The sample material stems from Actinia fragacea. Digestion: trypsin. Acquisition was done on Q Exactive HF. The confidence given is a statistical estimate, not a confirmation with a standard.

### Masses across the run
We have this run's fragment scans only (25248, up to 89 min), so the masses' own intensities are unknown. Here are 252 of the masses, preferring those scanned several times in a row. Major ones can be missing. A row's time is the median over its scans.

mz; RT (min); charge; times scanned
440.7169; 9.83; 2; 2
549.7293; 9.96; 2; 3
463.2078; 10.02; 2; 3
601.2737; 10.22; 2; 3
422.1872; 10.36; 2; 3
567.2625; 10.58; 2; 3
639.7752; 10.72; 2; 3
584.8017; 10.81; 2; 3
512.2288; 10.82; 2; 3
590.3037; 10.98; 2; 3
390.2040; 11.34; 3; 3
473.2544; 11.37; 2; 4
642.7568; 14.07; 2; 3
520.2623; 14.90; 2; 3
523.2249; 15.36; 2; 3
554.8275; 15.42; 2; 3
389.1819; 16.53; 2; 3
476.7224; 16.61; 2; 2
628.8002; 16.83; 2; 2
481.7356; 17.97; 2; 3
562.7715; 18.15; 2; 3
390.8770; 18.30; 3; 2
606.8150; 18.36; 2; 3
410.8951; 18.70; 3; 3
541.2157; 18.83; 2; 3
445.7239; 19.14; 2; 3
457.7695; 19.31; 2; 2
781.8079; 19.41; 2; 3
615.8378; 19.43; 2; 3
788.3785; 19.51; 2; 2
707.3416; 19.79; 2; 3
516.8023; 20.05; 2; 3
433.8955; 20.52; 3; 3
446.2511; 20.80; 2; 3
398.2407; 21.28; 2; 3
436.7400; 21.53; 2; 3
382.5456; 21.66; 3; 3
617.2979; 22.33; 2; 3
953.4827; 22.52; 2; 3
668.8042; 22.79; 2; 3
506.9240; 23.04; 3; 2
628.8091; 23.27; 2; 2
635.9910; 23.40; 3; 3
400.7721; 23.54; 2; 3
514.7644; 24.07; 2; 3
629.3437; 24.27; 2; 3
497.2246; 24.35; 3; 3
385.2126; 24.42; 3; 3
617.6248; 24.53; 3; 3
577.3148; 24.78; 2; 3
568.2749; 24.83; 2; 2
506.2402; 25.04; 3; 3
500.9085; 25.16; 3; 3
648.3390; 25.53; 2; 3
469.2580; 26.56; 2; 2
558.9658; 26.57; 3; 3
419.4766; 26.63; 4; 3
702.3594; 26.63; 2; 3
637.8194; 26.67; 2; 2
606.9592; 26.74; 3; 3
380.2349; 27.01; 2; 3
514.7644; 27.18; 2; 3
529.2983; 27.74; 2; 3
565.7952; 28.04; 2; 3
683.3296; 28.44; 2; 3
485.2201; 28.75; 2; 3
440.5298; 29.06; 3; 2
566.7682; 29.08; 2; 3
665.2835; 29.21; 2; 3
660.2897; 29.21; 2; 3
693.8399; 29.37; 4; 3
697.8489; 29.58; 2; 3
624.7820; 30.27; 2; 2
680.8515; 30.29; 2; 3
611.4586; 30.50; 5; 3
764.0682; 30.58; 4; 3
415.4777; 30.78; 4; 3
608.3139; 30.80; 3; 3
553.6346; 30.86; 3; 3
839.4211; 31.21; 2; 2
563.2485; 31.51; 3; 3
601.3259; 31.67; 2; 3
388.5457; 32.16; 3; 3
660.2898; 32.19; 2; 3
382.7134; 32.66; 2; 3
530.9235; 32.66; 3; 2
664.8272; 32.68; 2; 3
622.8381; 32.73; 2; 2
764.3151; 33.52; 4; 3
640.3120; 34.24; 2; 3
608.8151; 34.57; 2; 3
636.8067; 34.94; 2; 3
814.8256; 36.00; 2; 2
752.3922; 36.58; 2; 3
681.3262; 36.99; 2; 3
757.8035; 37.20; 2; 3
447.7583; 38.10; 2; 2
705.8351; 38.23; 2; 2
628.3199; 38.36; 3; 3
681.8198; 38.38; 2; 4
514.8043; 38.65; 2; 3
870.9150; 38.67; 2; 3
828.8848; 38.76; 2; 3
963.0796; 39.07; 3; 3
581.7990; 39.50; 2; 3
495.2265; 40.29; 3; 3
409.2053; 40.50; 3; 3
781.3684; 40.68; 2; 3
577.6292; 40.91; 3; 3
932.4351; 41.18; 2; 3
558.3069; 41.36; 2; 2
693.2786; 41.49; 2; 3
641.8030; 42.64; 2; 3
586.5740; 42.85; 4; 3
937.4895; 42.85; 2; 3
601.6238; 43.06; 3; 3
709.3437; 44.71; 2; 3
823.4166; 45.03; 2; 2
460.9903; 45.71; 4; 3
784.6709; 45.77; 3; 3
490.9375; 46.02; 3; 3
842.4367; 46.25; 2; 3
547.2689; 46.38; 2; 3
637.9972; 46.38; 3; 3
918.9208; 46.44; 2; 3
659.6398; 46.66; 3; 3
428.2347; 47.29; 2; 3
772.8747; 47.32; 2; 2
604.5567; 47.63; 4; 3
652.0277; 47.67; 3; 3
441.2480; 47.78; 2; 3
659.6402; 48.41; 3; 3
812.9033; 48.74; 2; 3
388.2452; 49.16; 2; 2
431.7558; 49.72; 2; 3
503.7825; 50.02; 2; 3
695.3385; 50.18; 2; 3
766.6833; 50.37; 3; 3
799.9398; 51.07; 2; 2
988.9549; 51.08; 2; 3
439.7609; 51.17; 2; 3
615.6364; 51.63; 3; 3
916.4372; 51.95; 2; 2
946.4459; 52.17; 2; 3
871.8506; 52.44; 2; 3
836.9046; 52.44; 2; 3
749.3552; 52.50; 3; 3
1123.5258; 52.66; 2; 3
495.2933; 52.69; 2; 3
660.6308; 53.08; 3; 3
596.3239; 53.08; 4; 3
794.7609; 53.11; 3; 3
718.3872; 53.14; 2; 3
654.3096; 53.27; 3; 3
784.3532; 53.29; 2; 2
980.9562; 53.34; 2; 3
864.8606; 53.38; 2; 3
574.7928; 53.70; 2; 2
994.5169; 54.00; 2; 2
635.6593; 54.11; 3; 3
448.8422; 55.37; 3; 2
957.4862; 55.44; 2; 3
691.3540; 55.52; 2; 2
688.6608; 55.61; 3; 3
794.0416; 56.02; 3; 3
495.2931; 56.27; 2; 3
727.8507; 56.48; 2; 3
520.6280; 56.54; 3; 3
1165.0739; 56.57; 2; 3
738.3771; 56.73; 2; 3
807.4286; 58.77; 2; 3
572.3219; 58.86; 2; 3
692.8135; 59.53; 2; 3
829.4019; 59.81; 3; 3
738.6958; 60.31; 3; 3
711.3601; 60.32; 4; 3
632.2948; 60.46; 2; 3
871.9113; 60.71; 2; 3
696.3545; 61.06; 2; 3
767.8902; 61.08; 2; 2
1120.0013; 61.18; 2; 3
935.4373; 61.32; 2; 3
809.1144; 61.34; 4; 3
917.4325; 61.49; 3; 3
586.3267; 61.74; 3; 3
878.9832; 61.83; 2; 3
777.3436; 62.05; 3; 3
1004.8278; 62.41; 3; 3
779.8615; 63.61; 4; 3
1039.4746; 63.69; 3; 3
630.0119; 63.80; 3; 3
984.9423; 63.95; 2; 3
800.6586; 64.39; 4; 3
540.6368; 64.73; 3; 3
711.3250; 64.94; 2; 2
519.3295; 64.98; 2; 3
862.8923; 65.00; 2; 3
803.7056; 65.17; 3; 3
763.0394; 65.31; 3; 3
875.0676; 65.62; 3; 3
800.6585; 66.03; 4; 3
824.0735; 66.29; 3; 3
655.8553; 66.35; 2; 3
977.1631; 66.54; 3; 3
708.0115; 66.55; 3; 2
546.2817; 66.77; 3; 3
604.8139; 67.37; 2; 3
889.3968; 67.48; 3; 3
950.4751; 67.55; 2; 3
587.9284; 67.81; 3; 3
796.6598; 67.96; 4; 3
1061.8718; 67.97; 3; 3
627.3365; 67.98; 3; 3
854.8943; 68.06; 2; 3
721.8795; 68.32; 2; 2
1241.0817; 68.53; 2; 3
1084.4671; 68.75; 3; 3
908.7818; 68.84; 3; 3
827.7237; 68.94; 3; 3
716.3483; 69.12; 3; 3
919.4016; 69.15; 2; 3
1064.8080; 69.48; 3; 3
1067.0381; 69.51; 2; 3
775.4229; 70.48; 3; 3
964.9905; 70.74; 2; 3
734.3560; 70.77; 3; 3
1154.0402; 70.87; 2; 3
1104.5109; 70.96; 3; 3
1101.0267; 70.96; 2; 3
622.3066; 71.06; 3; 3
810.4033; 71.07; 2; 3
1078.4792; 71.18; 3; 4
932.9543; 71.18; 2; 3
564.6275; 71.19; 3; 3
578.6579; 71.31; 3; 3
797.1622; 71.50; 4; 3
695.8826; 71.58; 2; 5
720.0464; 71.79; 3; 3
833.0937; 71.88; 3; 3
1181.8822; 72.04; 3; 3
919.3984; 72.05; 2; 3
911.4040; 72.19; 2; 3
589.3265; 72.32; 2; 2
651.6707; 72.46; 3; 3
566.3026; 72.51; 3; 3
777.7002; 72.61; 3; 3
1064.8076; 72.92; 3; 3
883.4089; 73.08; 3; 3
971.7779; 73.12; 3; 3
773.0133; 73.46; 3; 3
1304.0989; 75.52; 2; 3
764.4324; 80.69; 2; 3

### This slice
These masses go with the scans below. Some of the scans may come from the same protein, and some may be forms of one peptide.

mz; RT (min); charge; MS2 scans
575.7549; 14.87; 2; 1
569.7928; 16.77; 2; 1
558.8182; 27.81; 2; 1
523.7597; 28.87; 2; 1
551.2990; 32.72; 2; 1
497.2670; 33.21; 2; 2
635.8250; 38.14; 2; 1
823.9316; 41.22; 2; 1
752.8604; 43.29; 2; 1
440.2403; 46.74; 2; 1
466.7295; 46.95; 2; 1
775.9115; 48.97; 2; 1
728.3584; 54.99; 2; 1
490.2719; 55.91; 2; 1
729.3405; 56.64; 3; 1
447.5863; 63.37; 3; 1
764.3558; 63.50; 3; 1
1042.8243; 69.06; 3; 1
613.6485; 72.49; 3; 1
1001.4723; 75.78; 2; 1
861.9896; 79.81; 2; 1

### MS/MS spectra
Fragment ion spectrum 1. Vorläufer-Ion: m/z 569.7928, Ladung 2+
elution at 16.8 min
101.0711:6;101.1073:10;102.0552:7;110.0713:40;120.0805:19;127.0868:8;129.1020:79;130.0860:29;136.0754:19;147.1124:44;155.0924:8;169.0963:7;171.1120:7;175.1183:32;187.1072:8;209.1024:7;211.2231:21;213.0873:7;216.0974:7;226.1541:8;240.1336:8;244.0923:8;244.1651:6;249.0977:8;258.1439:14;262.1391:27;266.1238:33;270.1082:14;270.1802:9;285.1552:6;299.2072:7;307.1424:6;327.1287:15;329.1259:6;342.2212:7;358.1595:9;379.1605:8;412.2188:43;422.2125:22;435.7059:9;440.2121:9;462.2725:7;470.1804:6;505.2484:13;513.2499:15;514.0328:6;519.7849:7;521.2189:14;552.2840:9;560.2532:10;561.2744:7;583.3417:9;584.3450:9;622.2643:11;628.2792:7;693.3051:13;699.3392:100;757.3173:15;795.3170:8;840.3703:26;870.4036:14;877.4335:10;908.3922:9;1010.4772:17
Assigned peaks: 147.1124 = y1 +K, 262.1391 = y2 +D, 521.2189 = y5 +GSD, 622.2643 = y6 +T, 693.3051 = y7 +A, 840.3703 = y8 +F, 1010.4772 = y10 +GI, 299.2072 = b3 +KGI, 877.4335 = b9, 129.1020 = y1-H2O, 130.0860 = y1-NH3, 169.0963 = b2-NH3, 101.1073 = a1, 561.2744 = prec-NH3(2+), 120.0805 = imm. F
Best match: KGIFATGSDDK (confidence 0.99)
Protein: Echinoderm microtubule-associated protein-like 6 (LOC116305603, A0A6P8IWD2, Actinia tenebrosa)

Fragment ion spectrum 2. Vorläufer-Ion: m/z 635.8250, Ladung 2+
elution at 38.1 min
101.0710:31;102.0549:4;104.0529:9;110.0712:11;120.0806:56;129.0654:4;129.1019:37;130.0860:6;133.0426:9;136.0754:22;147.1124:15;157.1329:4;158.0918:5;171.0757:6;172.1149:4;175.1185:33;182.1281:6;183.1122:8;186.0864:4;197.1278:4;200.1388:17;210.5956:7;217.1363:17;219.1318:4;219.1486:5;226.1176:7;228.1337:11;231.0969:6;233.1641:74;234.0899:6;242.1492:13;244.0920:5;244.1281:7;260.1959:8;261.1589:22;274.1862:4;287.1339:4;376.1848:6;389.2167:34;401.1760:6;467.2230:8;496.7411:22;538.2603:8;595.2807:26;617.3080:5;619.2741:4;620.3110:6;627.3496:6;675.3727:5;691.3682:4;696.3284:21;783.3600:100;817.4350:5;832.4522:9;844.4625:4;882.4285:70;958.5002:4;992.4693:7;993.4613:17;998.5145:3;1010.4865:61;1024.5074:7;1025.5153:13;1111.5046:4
Assigned peaks: 175.1185 = y1 +R, 467.2230 = y3 +YE, 538.2603 = y4 +A, 595.2807 = y5 +G, 696.3284 = y6 +T, 783.3600 = y7 +S, 882.4285 = y8 +V, 1010.4865 = y9 +Q, 261.1589 = b2 +FI, 389.2167 = b3 +Q, 158.0918 = y1-NH3, 287.1339 = y2-NH3, 992.4693 = y9-H2O, 993.4613 = y9-NH3, 496.7411 = y9-H2O(2+), 233.1641 = a2, 129.0654 = internal GA, 200.1388 = internal QV-CO, 228.1337 = internal QV, 242.1492 = internal IQ, 101.0710 = imm. Q, 102.0549 = imm. E, 120.0806 = imm. F, 136.0754 = imm. Y
Best match: FIQVSTGAYER (confidence 0.99)
Protein: Echinoderm microtubule-associated protein-like 6 (LOC116305603, A0A6P8IWD2, Actinia tenebrosa)

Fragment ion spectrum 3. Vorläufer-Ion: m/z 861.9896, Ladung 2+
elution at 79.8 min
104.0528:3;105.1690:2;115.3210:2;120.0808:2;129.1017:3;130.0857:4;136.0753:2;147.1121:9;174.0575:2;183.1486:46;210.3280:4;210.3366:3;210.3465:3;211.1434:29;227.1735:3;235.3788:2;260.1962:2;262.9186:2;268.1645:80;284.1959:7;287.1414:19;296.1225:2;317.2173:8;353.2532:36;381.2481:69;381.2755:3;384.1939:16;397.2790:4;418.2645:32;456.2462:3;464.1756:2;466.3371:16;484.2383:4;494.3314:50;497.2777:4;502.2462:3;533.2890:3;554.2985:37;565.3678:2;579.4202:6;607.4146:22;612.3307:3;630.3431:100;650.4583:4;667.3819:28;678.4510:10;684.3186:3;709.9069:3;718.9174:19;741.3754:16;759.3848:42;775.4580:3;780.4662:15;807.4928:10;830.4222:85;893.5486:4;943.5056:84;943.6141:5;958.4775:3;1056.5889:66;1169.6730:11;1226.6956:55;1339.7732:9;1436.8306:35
Assigned peaks: 147.1121 = y1 +K, 260.1962 = y2 +L, 317.2173 = y3 +G, 418.2645 = y4 +T, 533.2890 = y5 +D, 630.3431 = y6 +P, 759.3848 = y7 +E, 830.4222 = y8 +A, 943.5056 = y9 +L, 1056.5889 = y10 +L, 1169.6730 = y11 +L, 1226.6956 = y12 +G, 1339.7732 = y13 +I, 1436.8306 = y14 +P, 718.9174 = y14(2+), 775.4580 = y15(2+) +I, 174.0575 = b1 +[Acetyl]-M, 287.1414 = b2 +I, 384.1939 = b3 +P, 497.2777 = b4 +I, 554.2985 = b5 +G, 667.3819 = b6 +L, 780.4662 = b7 +L, 893.5486 = b8 +L, 129.1017 = y1-H2O, 130.0857 = y1-NH3, 612.3307 = y6-H2O, 741.3754 = y7-H2O, 709.9069 = y14-H2O(2+), 183.1486 = internal IP-CO, 211.1434 = internal IP, 227.1735 = internal LL, 268.1645 = internal PIG, 284.1959 = internal IGL, 381.2481 = internal IPIG, 397.2790 = internal IGLL, 484.2383 = internal PDTGL, 494.3314 = internal PIGLL, 607.4146 = internal PIGLLL, 104.0528 = imm. M
Best match: [Acetyl]-MIPIGLLLAEPDTGLK (confidence 0.99)
Protein: Uncharacterized protein LOC116292684 (LOC116292684, A0A6P8HHL7, Actinia tenebrosa)

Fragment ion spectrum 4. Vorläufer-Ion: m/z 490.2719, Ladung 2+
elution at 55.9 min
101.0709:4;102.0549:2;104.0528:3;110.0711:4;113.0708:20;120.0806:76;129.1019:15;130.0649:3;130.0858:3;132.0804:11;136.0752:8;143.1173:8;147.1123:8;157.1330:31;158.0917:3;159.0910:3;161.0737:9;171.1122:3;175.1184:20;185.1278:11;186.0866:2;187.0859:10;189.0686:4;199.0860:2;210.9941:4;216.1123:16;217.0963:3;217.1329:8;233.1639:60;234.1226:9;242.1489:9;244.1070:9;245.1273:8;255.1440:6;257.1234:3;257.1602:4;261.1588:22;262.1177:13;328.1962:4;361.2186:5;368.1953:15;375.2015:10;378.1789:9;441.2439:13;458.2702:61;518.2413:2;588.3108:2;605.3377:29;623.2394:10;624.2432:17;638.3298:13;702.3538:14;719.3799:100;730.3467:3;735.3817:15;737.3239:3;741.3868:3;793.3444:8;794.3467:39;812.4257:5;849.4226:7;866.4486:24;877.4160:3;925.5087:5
Assigned peaks: 175.1184 = y1 +R, 361.2186 = y3 +SV, 458.2702 = y4 +P, 605.3377 = y5 +F, 719.3799 = y6 +N, 866.4486 = y7 +F, 261.1588 = b2 +LF, 375.2015 = b3 +N, 158.0917 = y1-NH3, 257.1602 = y2-NH3, 441.2439 = y4-NH3, 588.3108 = y5-NH3, 702.3538 = y6-NH3, 849.4226 = y7-NH3, 233.1639 = a2, 217.1329 = internal FP-CO, 234.1226 = internal FN-CO, 245.1273 = internal FP, 262.1177 = internal FN, 120.0806 = imm. F
Best match: LFNFPSVR (confidence 0.99)
Protein: Echinoderm microtubule-associated protein-like 6 (LOC116305603, A0A6P8IWD2, Actinia tenebrosa)

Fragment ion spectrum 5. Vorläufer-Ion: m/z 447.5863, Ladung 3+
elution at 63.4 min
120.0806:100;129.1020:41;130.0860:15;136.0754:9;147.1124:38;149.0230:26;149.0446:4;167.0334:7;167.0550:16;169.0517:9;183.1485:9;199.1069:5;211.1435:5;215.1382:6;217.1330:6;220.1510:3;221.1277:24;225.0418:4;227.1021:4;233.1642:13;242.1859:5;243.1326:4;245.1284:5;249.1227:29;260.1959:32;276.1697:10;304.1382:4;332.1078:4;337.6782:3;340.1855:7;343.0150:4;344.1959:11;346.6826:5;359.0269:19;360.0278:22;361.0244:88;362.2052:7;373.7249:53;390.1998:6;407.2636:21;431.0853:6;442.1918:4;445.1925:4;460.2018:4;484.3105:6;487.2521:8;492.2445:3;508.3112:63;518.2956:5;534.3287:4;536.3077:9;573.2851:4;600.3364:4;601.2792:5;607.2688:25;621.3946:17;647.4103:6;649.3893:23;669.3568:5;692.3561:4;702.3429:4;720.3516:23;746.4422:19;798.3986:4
Assigned peaks: 147.1124 = y1 +K, 260.1959 = y2 +L, 407.2636 = y3 +F, 508.3112 = y4 +T, 621.3946 = y5 +I, 276.1697 = b2 +FK, 492.2445 = b4 +ES, 607.2688 = b5 +D, 304.1382 = b5(2+), 720.3516 = b6 +L, 129.1020 = y1-H2O, 130.0860 = y1-NH3, 242.1859 = y2-H2O, 702.3429 = b6-H2O, 692.3561 = a6, 332.1078 = internal ESD, 344.1959 = internal ITF-H2O, 362.2052 = internal ITF, 445.1925 = internal ESDL, 460.2018 = internal KESD, 120.0806 = imm. F
Best match: FKESDLITFLK (confidence 0.99)
Protein: Uncharacterized protein LOC116307851 (LOC116307851, A0A6P8J899, Actinia tenebrosa)

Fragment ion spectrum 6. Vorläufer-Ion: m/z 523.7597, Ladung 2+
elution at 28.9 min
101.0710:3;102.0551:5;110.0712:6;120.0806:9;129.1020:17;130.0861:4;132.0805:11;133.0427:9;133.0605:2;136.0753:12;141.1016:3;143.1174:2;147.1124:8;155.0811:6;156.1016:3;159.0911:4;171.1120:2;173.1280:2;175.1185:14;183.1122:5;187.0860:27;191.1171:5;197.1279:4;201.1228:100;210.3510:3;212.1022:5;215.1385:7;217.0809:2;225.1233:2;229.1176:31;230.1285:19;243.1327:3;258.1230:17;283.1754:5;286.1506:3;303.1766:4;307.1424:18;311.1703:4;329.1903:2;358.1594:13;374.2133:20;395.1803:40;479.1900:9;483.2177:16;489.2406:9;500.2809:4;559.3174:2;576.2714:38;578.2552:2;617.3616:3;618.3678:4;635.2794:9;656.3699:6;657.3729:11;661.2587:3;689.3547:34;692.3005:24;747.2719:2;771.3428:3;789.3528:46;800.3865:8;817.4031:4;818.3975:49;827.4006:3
Assigned peaks: 175.1185 = y1 +R, 303.1766 = y2 +Q, 374.2133 = y3 +A, 489.2406 = y4 +D, 576.2714 = y5 +S, 689.3547 = y6 +L, 818.3975 = y7 +E, 229.1176 = b2 +DI, 358.1594 = b3 +E, 286.1506 = y2-NH3, 800.3865 = y7-H2O, 201.1228 = a2, 215.1385 = internal IE-CO, 225.1233 = internal IE-H2O, 243.1327 = internal IE, 101.0710 = imm. Q, 102.0551 = imm. E
Best match: DIELSDAQR (confidence 0.99)
Protein: Uncharacterized protein LOC116307851 (LOC116307851, A0A6P8J899, Actinia tenebrosa)

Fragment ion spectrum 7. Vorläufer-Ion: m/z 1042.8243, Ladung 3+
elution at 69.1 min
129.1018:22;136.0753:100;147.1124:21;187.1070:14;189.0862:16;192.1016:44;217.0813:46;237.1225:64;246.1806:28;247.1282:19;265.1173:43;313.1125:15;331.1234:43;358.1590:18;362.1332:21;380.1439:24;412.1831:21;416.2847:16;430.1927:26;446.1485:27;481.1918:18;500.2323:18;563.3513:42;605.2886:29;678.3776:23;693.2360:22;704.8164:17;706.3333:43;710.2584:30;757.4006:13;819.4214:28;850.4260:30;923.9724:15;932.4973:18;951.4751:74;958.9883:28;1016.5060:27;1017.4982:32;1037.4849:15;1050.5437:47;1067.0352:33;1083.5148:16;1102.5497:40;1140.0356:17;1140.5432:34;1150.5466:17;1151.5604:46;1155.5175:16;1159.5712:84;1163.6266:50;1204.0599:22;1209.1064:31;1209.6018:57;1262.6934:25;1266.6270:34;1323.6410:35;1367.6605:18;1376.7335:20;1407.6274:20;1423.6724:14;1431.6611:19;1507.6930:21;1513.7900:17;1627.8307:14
Assigned peaks: 147.1124 = y1 +K, 246.1806 = y2 +V, 416.2847 = y4 +GL, 563.3513 = y5 +F, 678.3776 = y6 +D, 850.4260 = y8 +GD, 951.4751 = y9 +T, 1050.5437 = y10 +V, 1163.6266 = y11 +L, 1262.6934 = y12 +V, 1376.7335 = y13 +N, 1513.7900 = y14 +H, 757.4006 = y14(2+), 1627.8307 = y15 +N, 958.9883 = y18(2+) +AAF, 1016.5060 = y19(2+) +D, 1067.0352 = y20(2+) +T, 1102.5497 = y21(2+) +A, 1159.5712 = y22(2+) +N, 1209.1064 = y23(2+) +V, 1266.6270 = y24(2+) +D, 1323.6410 = y25(2+) +N, 265.1173 = b2 +YT, 380.1439 = b3 +D, 481.1918 = b4 +T, 710.2584 = b6 +ND, 129.1018 = y1-H2O, 362.1332 = b3-H2O, 693.2360 = b6-NH3, 237.1225 = a2, 189.0862 = internal TD-CO, 217.0813 = internal TD, 313.1125 = internal DTN-H2O, 331.1234 = internal DTN, 430.1927 = internal TNDV, 446.1485 = internal DTND, 136.0753 = imm. Y, 1209.6018 = y23(2+) isotope
Best match: YTDTNDVNATDAAFNHNVLVTGDDFGLVK (confidence 0.99)
Protein: Echinoderm microtubule-associated protein-like 6 (LOC116305603, A0A6P8IWD2, Actinia tenebrosa)

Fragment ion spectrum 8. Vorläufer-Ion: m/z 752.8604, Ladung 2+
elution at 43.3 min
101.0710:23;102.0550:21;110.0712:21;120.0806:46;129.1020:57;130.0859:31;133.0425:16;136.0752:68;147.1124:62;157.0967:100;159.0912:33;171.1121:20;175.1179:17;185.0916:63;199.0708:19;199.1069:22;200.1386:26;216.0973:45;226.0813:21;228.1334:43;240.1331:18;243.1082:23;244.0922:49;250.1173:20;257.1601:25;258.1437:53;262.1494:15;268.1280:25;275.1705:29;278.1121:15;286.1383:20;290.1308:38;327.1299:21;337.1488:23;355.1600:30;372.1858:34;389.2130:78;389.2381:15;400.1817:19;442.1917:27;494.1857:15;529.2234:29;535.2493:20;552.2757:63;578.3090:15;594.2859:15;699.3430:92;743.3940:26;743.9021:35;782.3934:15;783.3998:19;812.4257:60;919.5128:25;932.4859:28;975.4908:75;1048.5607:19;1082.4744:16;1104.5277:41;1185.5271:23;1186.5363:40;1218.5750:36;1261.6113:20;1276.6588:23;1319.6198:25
Assigned peaks: 147.1124 = y1 +K, 275.1705 = y2 +Q, 389.2130 = y3 +N, 552.2757 = y4 +Y, 699.3430 = y5 +F, 812.4257 = y6 +L, 975.4908 = y7 +Y, 1104.5277 = y8 +E, 1218.5750 = y9 +N, 1319.6198 = y10 +T, 185.0916 = b2 +SP, 286.1383 = b3 +T, 400.1817 = b4 +N, 529.2234 = b5 +E, 129.1020 = y1-H2O, 130.0859 = y1-NH3, 257.1601 = y2-H2O, 372.1858 = y3-NH3, 535.2493 = y4-NH3, 268.1280 = b3-H2O, 157.0967 = a2, 258.1437 = a3, 171.1121 = internal PT-CO, 199.1069 = internal PT, 216.0973 = internal TN, 226.0813 = internal NE-H2O, 243.1082 = internal NQ, 244.0922 = internal NE, 250.1173 = internal YN-CO, 278.1121 = internal YN, 442.1917 = internal PTNE, 101.0710 = imm. Q, 102.0550 = imm. E, 120.0806 = imm. F, 136.0752 = imm. Y
Best match: SPTNEYLFYNQK picked at isotope +1 (confidence 0.99)
Protein: Uncharacterized protein LOC116307851 (LOC116307851, A0A6P8J899, Actinia tenebrosa)

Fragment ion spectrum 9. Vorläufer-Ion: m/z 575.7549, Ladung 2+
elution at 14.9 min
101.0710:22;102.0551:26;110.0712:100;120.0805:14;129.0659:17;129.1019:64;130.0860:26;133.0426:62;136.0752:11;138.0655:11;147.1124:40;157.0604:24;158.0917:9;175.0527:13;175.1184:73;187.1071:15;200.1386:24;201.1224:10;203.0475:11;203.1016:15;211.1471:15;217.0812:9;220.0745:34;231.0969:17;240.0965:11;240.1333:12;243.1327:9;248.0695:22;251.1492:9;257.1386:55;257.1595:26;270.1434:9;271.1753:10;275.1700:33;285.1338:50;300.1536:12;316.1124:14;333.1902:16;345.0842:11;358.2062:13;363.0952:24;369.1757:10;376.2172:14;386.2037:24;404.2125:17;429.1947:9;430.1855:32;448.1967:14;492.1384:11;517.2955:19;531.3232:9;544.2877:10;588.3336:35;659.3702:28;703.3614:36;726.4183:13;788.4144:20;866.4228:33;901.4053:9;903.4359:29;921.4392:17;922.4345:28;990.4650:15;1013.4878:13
Assigned peaks: 147.1124 = y1 +K, 275.1700 = y2 +Q, 404.2125 = y3 +E, 517.2955 = y4 +L, 588.3336 = y5 +A, 659.3702 = y6 +A, 788.4144 = y7 +E, 903.4359 = y8 +D, 990.4650 = y9 +S, 248.0695 = b2 +C[Carbamidomethyl]S, 363.0952 = b3 +D, 492.1384 = b4 +E, 129.1019 = y1-H2O, 130.0860 = y1-NH3, 257.1595 = y2-H2O, 386.2037 = y3-H2O, 345.0842 = b3-H2O, 133.0426 = a1, 220.0745 = a2, 316.1124 = internal DEA, 101.0710 = imm. Q, 102.0551 = imm. E
Best match: C[Carbamidomethyl]SDEAALEQK (confidence 0.99)
Protein: Actin-binding LIM protein 3-like (LOC116301977, A0A6P8IJP9, Actinia tenebrosa)

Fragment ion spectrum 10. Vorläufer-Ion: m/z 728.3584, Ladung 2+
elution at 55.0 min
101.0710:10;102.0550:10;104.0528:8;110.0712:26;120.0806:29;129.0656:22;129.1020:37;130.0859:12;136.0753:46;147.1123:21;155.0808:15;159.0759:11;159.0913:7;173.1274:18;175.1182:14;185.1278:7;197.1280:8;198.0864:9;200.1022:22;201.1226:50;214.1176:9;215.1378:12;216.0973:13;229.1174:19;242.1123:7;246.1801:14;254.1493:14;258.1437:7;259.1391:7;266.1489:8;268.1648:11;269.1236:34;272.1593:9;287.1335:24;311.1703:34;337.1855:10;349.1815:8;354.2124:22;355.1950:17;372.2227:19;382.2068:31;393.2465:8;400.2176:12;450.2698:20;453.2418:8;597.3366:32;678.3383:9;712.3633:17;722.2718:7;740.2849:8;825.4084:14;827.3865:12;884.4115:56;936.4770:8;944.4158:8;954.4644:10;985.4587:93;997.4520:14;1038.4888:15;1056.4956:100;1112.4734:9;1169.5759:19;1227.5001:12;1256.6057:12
Assigned peaks: 147.1123 = y1 +K, 246.1801 = y2 +V, 393.2465 = y3 +F, 450.2698 = y4 +G, 597.3366 = y5 +F, 712.3633 = y6 +D, 827.3865 = y7 +D, 884.4115 = y8 +G, 985.4587 = y9 +T, 1056.4956 = y10 +A, 1169.5759 = y11 +L, 1256.6057 = y12 +S, 129.0656 = b2 +AG, 200.1022 = b3 +A, 287.1335 = b4 +S, 400.2176 = b5 +L, 129.1020 = y1-H2O, 130.0859 = y1-NH3, 1038.4888 = y10-H2O, 269.1236 = b4-H2O, 382.2068 = b5-H2O, 453.2418 = b6-H2O, 101.0710 = a2, 259.1391 = a4, 372.2227 = a5, 159.0759 = internal AS, 173.1274 = internal SL-CO, 185.1278 = internal LA, 198.0864 = internal GAS-H2O, 201.1226 = internal SL, 216.0973 = internal GAS, 254.1493 = internal ASL-H2O, 272.1593 = internal ASL, 120.0806 = imm. F
Best match: AGASLATGDDFGFVK (confidence 0.99)
Protein: Echinoderm microtubule-associated protein-like 6 (LOC116305603, A0A6P8IWD2, Actinia tenebrosa)

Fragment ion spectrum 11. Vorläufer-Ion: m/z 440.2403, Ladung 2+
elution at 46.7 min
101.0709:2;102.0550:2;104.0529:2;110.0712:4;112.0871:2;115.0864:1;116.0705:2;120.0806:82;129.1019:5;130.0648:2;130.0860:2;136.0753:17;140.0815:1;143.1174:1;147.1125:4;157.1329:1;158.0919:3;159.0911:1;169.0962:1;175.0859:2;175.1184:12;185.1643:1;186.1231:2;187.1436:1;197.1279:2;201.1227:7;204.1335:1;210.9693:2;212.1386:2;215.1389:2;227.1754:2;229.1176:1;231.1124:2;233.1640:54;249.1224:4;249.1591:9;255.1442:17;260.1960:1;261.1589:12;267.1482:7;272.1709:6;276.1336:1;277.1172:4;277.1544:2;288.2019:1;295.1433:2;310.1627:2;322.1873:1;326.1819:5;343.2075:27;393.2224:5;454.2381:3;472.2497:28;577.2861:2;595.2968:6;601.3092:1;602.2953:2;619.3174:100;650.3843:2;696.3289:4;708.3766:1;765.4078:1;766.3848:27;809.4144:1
Assigned peaks: 175.1184 = y1 +R, 272.1709 = y2 +P, 343.2075 = y3 +A, 472.2497 = y4 +E, 619.3174 = y5 +F, 310.1627 = y5(2+), 766.3848 = y6 +F, 261.1589 = b2 +LF, 158.0919 = y1-NH3, 255.1442 = y2-NH3, 326.1819 = y3-NH3, 454.2381 = y4-H2O, 601.3092 = y5-H2O, 602.2953 = y5-NH3, 233.1640 = a2, 169.0962 = internal AP, 249.1224 = internal FE-CO, 267.1482 = internal FF-CO, 277.1172 = internal FE, 295.1433 = internal FF, 102.0550 = imm. E, 112.0871 = imm. R-NH3, 120.0806 = imm. F
Best match: LFFEAPR (confidence 0.99)
Protein: Echinoderm microtubule-associated protein-like 6 (LOC116305603, A0A6P8IWD2, Actinia tenebrosa)

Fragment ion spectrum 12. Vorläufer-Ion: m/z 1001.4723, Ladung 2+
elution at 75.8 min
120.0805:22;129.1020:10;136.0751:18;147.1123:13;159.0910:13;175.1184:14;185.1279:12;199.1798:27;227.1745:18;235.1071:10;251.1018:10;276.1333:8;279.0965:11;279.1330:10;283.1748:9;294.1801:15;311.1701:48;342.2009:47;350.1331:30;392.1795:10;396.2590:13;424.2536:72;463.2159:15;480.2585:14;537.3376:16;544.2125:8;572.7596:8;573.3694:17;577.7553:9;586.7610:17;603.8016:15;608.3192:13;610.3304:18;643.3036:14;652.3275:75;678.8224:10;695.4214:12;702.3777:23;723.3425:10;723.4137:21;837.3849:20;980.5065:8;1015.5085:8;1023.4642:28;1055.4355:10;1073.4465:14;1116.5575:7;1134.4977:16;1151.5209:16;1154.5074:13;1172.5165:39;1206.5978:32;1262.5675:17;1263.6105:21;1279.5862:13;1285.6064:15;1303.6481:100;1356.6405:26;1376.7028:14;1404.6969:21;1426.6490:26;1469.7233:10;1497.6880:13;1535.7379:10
Assigned peaks: 147.1123 = y1 +K, 294.1801 = y2 +F, 480.2585 = y3 +W, 608.3192 = y4 +Q, 723.3425 = y5 +D, 837.3849 = y6 +N, 1023.4642 = y7 +W, 1151.5209 = y8 +Q, 1426.6490 = y10 +FQ, 1497.6880 = y11 +A, 227.1745 = b2 +LL, 342.2009 = b3 +D, 129.1020 = y1-H2O, 1134.4977 = y8-NH3, 1262.5675 = b10-NH3, 199.1798 = a2, 350.1331 = internal DYA, 392.1795 = internal LDY, 463.2159 = internal LDYA, 544.2125 = internal QWND, 120.0805 = imm. F, 136.0751 = imm. Y, 159.0910 = imm. W
Best match: LLDYAFQQWNDQWFK (confidence 0.90)
Protein: Uncharacterized protein LOC116307851 (LOC116307851, A0A6P8J899, Actinia tenebrosa)

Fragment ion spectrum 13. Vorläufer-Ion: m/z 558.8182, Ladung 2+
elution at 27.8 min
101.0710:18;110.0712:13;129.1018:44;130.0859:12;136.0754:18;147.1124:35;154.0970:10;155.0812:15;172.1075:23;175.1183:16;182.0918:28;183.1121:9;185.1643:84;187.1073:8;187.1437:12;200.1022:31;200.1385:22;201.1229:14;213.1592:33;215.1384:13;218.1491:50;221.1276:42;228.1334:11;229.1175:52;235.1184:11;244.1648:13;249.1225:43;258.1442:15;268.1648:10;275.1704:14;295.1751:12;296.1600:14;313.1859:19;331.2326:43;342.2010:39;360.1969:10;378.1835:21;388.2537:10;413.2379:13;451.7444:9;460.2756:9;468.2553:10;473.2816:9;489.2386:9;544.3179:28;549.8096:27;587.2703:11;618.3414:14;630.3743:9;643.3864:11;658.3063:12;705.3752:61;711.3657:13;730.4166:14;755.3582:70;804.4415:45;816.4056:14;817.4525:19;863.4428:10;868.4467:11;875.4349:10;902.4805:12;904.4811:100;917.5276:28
Assigned peaks: 147.1124 = y1 +K, 275.1704 = y2 +Q, 388.2537 = y3 +L, 618.3414 = y5 +TE, 705.3752 = y6 +S, 804.4415 = y7 +V, 917.5276 = y8 +I, 200.1022 = b2 +QA, 313.1859 = b3 +I, 129.1018 = y1-H2O, 130.0859 = y1-NH3, 258.1442 = y2-NH3, 182.0918 = b2-H2O, 295.1751 = b3-H2O, 296.1600 = b3-NH3, 711.3657 = b7-H2O, 101.0710 = a1, 172.1075 = a2, 549.8096 = prec-H2O(2+)
Best match: QAIVSTELQK (confidence 0.99)
Protein: Echinoderm microtubule-associated protein-like 6 (LOC116305603, A0A6P8IWD2, Actinia tenebrosa)

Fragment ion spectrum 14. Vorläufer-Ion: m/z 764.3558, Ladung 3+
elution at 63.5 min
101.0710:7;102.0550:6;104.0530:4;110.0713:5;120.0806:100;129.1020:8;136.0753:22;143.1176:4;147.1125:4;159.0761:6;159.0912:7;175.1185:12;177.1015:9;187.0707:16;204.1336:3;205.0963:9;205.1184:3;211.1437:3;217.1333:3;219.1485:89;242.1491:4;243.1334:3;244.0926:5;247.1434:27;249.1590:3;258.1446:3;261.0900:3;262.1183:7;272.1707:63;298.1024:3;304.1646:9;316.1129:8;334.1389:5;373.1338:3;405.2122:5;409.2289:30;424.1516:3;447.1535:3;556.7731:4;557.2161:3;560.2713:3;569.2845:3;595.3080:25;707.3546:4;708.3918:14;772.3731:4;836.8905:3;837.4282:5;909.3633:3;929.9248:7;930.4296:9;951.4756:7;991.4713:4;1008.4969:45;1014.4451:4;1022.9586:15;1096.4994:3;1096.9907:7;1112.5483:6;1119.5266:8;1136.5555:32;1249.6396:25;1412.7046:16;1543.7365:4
Assigned peaks: 175.1185 = y1 +R, 272.1707 = y2 +P, 409.2289 = y3 +H, 205.1184 = y3(2+), 595.3080 = y4 +W, 708.3918 = y5 +I, 837.4282 = y6 +E, 951.4756 = y7 +N, 1008.4969 = y8 +G, 1136.5555 = y9 +Q, 1249.6396 = y10 +L, 1412.7046 = y11 +Y, 1543.7365 = y12 +M, 772.3731 = y12(2+), 836.8905 = y13(2+) +E, 929.9248 = y15(2+) +GE, 1022.9586 = y17(2+) +GE, 1096.4994 = y18(2+) +F, 247.1434 = b2 +VF, 304.1646 = b3 +G, 991.4713 = y8-NH3, 1119.5266 = y9-NH3, 560.2713 = y9-NH3(2+), 1014.4451 = y17-NH3(2+), 219.1485 = a2, 159.0761 = internal GE-CO, 177.1015 = internal FG-CO, 187.0707 = internal GE, 205.0963 = internal FG, 242.1491 = internal LQ, 243.1334 = internal EI, 244.0926 = internal NE, 261.0900 = internal EM, 298.1024 = internal EGE-H2O, 316.1129 = internal EGE, 334.1389 = internal FGE, 373.1338 = internal GEGE, 405.2122 = internal YLQ, 424.1516 = internal EMY, 447.1535 = internal GEEM, 101.0710 = imm. Q, 102.0550 = imm. E, 104.0530 = imm. M, 110.0713 = imm. H, 120.0806 = imm. F, 136.0753 = imm. Y, 159.0912 = imm. W, 930.4296 = y15(2+) isotope
Best match: VFGEGEEMYLQGNEIWHPR (confidence 0.99)
Protein: Actin-binding LIM protein 3-like (LOC116301977, A0A6P8IJP9, Actinia tenebrosa)

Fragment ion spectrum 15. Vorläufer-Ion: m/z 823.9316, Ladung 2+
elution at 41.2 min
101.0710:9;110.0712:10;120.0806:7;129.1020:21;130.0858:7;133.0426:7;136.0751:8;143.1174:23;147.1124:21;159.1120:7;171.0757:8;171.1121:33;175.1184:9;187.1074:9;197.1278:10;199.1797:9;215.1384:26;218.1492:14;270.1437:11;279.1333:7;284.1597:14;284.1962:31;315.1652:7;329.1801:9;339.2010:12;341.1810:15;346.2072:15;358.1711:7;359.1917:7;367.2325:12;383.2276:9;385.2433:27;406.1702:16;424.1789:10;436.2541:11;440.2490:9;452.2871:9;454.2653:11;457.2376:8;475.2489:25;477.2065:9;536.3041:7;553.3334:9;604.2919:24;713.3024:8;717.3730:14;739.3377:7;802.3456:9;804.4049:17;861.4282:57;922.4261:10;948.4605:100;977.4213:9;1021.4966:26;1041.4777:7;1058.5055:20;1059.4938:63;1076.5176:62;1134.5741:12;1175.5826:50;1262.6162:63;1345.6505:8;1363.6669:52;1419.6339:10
Assigned peaks: 147.1124 = y1 +K, 218.1492 = y2 +A, 346.2072 = y3 +Q, 475.2489 = y4 +E, 604.2919 = y5 +E, 717.3730 = y6 +I, 804.4049 = y7 +S, 861.4282 = y8 +G, 948.4605 = y9 +S, 1076.5176 = y10 +Q, 1175.5826 = y11 +V, 1262.6162 = y12 +S, 1363.6669 = y13 +T, 171.1121 = b2 +GI, 284.1962 = b3 +I, 385.2433 = b4 +T, 129.1020 = y1-H2O, 130.0858 = y1-NH3, 329.1801 = y3-NH3, 457.2376 = y4-H2O, 1058.5055 = y10-H2O, 1059.4938 = y10-NH3, 1345.6505 = y13-H2O, 367.2325 = b4-H2O, 454.2653 = b5-H2O, 553.3334 = b6-H2O, 143.1174 = a2, 159.1120 = internal SV-CO, 187.1074 = internal SV, 197.1278 = internal IT-H2O, 215.1384 = internal IT, 315.1652 = internal SVQ, 101.0710 = imm. Q
Best match: GIITSVQSGSIEEQAK (confidence 0.99)
Protein: Echinoderm microtubule-associated protein-like 6 (LOC116305603, A0A6P8IWD2, Actinia tenebrosa)

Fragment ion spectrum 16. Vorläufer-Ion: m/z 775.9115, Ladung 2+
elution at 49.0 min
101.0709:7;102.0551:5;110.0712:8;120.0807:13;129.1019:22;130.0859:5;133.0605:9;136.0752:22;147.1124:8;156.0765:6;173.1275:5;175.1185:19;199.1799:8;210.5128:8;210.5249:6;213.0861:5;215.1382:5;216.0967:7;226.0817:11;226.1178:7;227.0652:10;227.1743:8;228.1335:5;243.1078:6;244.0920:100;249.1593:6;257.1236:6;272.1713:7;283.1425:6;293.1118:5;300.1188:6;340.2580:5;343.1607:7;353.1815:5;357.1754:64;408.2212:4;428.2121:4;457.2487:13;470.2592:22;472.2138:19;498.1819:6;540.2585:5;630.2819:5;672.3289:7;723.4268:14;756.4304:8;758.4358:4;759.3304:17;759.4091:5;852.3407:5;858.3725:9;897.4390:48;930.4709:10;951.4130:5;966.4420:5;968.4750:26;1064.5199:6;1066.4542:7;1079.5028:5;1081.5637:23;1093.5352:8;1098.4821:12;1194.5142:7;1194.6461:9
Assigned peaks: 156.0765 = y1 +H, 257.1236 = y2 +T, 472.2138 = y4 +SQ, 672.3289 = y6 +TV, 897.4390 = y8 +PQ, 968.4750 = y9 +A, 1081.5637 = y10 +L, 1194.6461 = y11 +I, 244.0920 = b2 +DQ, 357.1754 = b3 +I, 470.2592 = b4 +I, 226.0817 = b2-H2O, 227.0652 = b2-NH3, 216.0967 = a2, 199.1799 = internal II-CO, 226.1178 = internal PQ, 227.1743 = internal II, 340.2580 = internal IIL, 101.0709 = imm. Q, 110.0712 = imm. H
Best match: DQIILAPQTVSQTH (confidence 0.99)
Protein: Actin-binding LIM protein 3-like (LOC116301977, A0A6P8IJP9, Actinia tenebrosa)

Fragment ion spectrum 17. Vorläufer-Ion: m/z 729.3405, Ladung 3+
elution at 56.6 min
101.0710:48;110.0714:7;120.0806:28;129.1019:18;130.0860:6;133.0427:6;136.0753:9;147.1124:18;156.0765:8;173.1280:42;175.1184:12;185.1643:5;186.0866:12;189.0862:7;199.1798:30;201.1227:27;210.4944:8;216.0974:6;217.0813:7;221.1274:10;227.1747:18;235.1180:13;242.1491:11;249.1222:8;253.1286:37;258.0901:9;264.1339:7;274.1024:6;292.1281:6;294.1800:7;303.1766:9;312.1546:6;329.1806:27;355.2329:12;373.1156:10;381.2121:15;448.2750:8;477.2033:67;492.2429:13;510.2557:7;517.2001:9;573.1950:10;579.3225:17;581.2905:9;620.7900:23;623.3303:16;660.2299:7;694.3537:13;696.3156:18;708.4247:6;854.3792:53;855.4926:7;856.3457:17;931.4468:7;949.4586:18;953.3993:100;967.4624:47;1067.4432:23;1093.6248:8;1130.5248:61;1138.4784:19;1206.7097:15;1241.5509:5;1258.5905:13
Assigned peaks: 147.1124 = y1 +K, 294.1800 = y2 +F, 381.2121 = y3 +S, 510.2557 = y4 +E, 581.2905 = y5 +A, 696.3156 = y6 +D, 856.3457 = y7 +C[Carbamidomethyl], 953.3993 = y8 +P, 477.2033 = y8(2+), 1067.4432 = y9 +N, 1138.4784 = y10 +A, 227.1747 = b2 +IL, 355.2329 = b3 +Q, 949.4586 = b9, 129.1019 = y1-H2O, 130.0860 = y1-NH3, 492.2429 = y4-H2O, 931.4468 = b9-H2O, 199.1798 = a2, 274.1024 = internal TDG, 329.1806 = internal LQS, 373.1156 = internal PC[Carbamidomethyl]D, 573.1950 = internal PC[Carbamidomethyl]DAE, 660.2299 = internal PC[Carbamidomethyl]DAES, 101.0710 = imm. Q, 120.0806 = imm. F, 133.0427 = imm. C(cam)
Best match: ILQSSFTDGVANPC[Carbamidomethyl]DAESFK (confidence 0.99)
Protein: Uncharacterized protein LOC116307851 (LOC116307851, A0A6P8J899, Actinia tenebrosa)

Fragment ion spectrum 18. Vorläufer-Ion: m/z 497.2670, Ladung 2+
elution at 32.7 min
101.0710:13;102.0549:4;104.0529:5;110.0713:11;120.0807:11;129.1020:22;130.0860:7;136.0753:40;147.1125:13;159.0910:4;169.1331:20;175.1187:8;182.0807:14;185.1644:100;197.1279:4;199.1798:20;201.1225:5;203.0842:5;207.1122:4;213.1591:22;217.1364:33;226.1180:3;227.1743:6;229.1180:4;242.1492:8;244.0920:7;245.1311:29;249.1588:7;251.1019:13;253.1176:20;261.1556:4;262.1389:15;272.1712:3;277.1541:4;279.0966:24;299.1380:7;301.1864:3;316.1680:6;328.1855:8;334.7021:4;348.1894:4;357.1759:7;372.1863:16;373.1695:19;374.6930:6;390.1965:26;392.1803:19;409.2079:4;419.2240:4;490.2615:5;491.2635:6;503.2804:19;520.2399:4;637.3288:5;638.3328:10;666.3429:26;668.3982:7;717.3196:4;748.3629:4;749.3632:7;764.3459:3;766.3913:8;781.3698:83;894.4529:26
Assigned peaks: 147.1125 = y1 +K, 262.1389 = y2 +D, 390.1965 = y3 +Q, 503.2804 = y4 +I, 666.3429 = y5 +Y, 781.3698 = y6 +D, 894.4529 = y7 +L, 213.1591 = b2 +VL, 328.1855 = b3 +D, 129.1020 = y1-H2O, 130.0860 = y1-NH3, 372.1863 = y3-H2O, 373.1695 = y3-NH3, 764.3459 = y6-NH3, 185.1644 = a2, 201.1225 = internal LD-CO, 229.1180 = internal LD, 242.1492 = internal IQ, 244.0920 = internal QD, 249.1588 = internal YI-CO, 251.1019 = internal DY-CO, 277.1541 = internal YI, 279.0966 = internal DY, 357.1759 = internal IQD, 392.1803 = internal LDY, 520.2399 = internal DYIQ, 101.0710 = imm. Q, 136.0753 = imm. Y
Best match: VLDYIQDK (confidence 0.99)
Protein: Uncharacterized protein LOC116307851 (LOC116307851, A0A6P8J899, Actinia tenebrosa)

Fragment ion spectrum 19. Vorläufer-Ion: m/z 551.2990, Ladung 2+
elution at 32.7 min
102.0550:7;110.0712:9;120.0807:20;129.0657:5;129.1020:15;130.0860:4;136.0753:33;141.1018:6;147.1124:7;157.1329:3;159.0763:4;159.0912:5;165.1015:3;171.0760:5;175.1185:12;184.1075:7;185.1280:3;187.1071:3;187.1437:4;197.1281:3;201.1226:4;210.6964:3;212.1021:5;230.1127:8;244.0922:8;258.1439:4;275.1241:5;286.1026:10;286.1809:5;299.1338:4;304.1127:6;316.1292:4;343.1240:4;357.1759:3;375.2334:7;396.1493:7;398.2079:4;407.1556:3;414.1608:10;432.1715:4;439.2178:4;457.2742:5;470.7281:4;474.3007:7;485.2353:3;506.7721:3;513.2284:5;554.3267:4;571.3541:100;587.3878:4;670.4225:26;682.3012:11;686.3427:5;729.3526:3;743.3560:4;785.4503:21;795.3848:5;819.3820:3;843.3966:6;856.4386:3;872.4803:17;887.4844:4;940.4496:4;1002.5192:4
Assigned peaks: 175.1185 = y1 +R, 375.2334 = y3 +SL, 474.3007 = y4 +V, 571.3541 = y5 +P, 286.1809 = y5(2+), 670.4225 = y6 +V, 785.4503 = y7 +D, 872.4803 = y8 +S, 129.0657 = b2 +AG, 230.1127 = b3 +T, 432.1715 = b5 +SD, 457.2742 = y4-NH3, 554.3267 = y5-NH3, 506.7721 = y10-H2O(2+), 212.1021 = b3-H2O, 299.1338 = b4-H2O, 414.1608 = b5-H2O, 513.2284 = b6-H2O, 159.0763 = internal GT, 187.1071 = internal VS, 197.1281 = internal VP, 201.1226 = internal SL, 286.1026 = internal TSD-H2O, 304.1127 = internal TSD
Best match: AGTSDVPVSLR (confidence 0.99)
Protein: Uncharacterized protein LOC116307851 (LOC116307851, A0A6P8J899, Actinia tenebrosa)
Probable co-eluting peptide: IKENEELINEYEK [z=3] - 147.1124 = y1, 439.2178 = y3, 682.3012 = y5, 743.3560 = b6, 795.3848 = y6, 856.4386 = b7

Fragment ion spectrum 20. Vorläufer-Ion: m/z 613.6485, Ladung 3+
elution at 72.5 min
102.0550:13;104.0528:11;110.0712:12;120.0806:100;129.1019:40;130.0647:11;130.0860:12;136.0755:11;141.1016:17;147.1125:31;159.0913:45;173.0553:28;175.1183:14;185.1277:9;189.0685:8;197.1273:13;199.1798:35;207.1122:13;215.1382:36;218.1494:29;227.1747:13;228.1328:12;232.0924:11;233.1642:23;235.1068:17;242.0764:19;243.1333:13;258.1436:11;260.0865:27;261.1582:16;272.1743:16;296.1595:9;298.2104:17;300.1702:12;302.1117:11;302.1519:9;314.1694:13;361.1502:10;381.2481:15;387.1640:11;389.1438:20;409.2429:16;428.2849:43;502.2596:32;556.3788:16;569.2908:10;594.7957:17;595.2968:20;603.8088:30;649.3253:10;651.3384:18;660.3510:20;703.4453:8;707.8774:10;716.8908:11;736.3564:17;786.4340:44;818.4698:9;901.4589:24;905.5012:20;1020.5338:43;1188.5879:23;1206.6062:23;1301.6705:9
Assigned peaks: 147.1125 = y1 +K, 218.1494 = y2 +A, 428.2849 = y4 +PI, 556.3788 = y5 +K, 703.4453 = y6 +F, 818.4698 = y7 +D, 905.5012 = y8 +S, 1020.5338 = y9 +D, 1206.6062 = y10 +W, 603.8088 = y10(2+), 660.3510 = y11(2+) +L, 716.8908 = y12(2+) +I, 173.0553 = b2 +DG, 260.0865 = b3 +S, 129.1019 = y1-H2O, 130.0860 = y1-NH3, 502.2596 = y9-NH3(2+), 1188.5879 = y10-H2O, 594.7957 = y10-H2O(2+), 595.2968 = y10-NH3(2+), 1301.6705 = y11-H2O, 651.3384 = y11-H2O(2+), 707.8774 = y12-H2O(2+), 242.0764 = b3-H2O, 389.1438 = b4-H2O, 232.0924 = a3, 185.1277 = internal IA, 199.1798 = internal IL-CO, 207.1122 = internal SF-CO, 227.1747 = internal IL, 233.1642 = internal FI-CO, 235.1068 = internal SF, 261.1582 = internal FI, 272.1743 = internal LW-CO, 300.1702 = internal LW, 302.1117 = internal WD, 120.0806 = imm. F, 159.0913 = imm. W
Best match: DGSFILWDSDFKPIAK (confidence 0.99)
Protein: Echinoderm microtubule-associated protein-like 6 (LOC116305603, A0A6P8IWD2, Actinia tenebrosa)

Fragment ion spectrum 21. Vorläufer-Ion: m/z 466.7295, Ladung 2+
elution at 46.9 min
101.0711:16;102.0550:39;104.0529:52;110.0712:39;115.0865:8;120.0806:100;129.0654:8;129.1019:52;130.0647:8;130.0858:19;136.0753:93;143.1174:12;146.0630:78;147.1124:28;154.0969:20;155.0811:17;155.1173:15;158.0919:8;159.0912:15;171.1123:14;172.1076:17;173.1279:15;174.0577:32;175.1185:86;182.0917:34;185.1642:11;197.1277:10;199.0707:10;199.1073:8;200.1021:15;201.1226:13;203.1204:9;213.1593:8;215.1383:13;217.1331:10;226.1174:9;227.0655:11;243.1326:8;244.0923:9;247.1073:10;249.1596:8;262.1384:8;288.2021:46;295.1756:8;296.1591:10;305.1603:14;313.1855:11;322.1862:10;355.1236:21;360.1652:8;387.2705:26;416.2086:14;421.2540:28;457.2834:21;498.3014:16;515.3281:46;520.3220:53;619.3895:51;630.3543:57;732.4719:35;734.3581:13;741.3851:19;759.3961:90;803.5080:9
Assigned peaks: 175.1185 = y1 +R, 288.2021 = y2 +L, 387.2705 = y3 +V, 515.3281 = y4 +Q, 630.3543 = y5 +D, 759.3961 = y6 +E, 174.0577 = b1 +[Acetyl]-M, 158.0919 = y1-NH3, 498.3014 = y4-NH3, 741.3851 = y6-H2O, 146.0630 = a1, 101.0711 = imm. Q, 102.0550 = imm. E, 104.0529 = imm. M
Best match: [Acetyl]-MEDQVLR (confidence 0.99)
Protein: Uncharacterized protein LOC116307851 (LOC116307851, A0A6P8J899, Actinia tenebrosa)
Probable co-eluting peptide: QAIVVVFR [z=2] - 200.1021 = b2, 313.1855 = b3, 322.1862 = y2, 421.2540 = y3, 520.3220 = y4, 619.3895 = y5, 732.4719 = y6, 803.5080 = y7

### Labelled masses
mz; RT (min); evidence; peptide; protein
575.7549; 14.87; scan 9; C[Carbamidomethyl]SDEAALEQK; Actin-binding LIM protein 3-like (A0A6P8IJP9)
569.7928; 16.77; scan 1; KGIFATGSDDK; Echinoderm microtubule-associated protein-like 6 (A0A6P8IWD2)
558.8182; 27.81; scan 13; QAIVSTELQK; Echinoderm microtubule-associated protein-like 6 (A0A6P8IWD2)
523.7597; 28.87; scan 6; DIELSDAQR; Uncharacterized protein LOC116307851 (A0A6P8J899)
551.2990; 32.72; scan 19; AGTSDVPVSLR; Uncharacterized protein LOC116307851 (A0A6P8J899)
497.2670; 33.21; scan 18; VLDYIQDK; Uncharacterized protein LOC116307851 (A0A6P8J899)
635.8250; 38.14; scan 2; FIQVSTGAYER; Echinoderm microtubule-associated protein-like 6 (A0A6P8IWD2)
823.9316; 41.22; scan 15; GIITSVQSGSIEEQAK; Echinoderm microtubule-associated protein-like 6 (A0A6P8IWD2)
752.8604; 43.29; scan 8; SPTNEYLFYNQK picked at isotope +1; Uncharacterized protein LOC116307851 (A0A6P8J899)
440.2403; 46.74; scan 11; LFFEAPR; Echinoderm microtubule-associated protein-like 6 (A0A6P8IWD2)
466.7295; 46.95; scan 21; [Acetyl]-MEDQVLR; Uncharacterized protein LOC116307851 (A0A6P8J899)
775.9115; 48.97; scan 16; DQIILAPQTVSQTH; Actin-binding LIM protein 3-like (A0A6P8IJP9)
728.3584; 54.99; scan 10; AGASLATGDDFGFVK; Echinoderm microtubule-associated protein-like 6 (A0A6P8IWD2)
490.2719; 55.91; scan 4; LFNFPSVR; Echinoderm microtubule-associated protein-like 6 (A0A6P8IWD2)
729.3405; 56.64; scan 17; ILQSSFTDGVANPC[Carbamidomethyl]DAESFK; Uncharacterized protein LOC116307851 (A0A6P8J899)
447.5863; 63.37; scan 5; FKESDLITFLK; Uncharacterized protein LOC116307851 (A0A6P8J899)
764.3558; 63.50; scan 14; VFGEGEEMYLQGNEIWHPR; Actin-binding LIM protein 3-like (A0A6P8IJP9)
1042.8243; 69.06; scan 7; YTDTNDVNATDAAFNHNVLVTGDDFGLVK; Echinoderm microtubule-associated protein-like 6 (A0A6P8IWD2)
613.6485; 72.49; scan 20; DGSFILWDSDFKPIAK; Echinoderm microtubule-associated protein-like 6 (A0A6P8IWD2)
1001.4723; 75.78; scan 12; LLDYAFQQWNDQWFK; Uncharacterized protein LOC116307851 (A0A6P8J899)
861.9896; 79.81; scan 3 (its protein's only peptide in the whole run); [Acetyl]-MIPIGLLLAEPDTGLK; Uncharacterized protein LOC116292684 (A0A6P8HHL7) (rests on one peptide)

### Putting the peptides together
- Scans 1, 2, 4, 7, 10, 11, 13, 15 and 20: 9 peptides of Echinoderm microtubule-associated protein-like 6 (LOC116305603, A0A6P8IWD2, Actinia tenebrosa). These scans cover residues 256-271, 337-347, 515-551, 1154-1160, 1164-1173, 1554-1569, 1845-1855 and 1909-1923 of its 1974 residues.
- Scans 5, 6, 8, 12, 17, 18, 19 and 21: 8 peptides of Uncharacterized protein LOC116307851 (LOC116307851, A0A6P8J899, Actinia tenebrosa). These scans cover residues 1-7, 129-136, 156-175, 354-365, 389-403, 580-588, 785-795 and 1148-1158 of its 1224 residues.
- Scans 9, 14 and 16: 3 peptides of Actin-binding LIM protein 3-like (LOC116301977, A0A6P8IJP9, Actinia tenebrosa). These scans cover residues 231-259 and 268-281 of its 458 residues.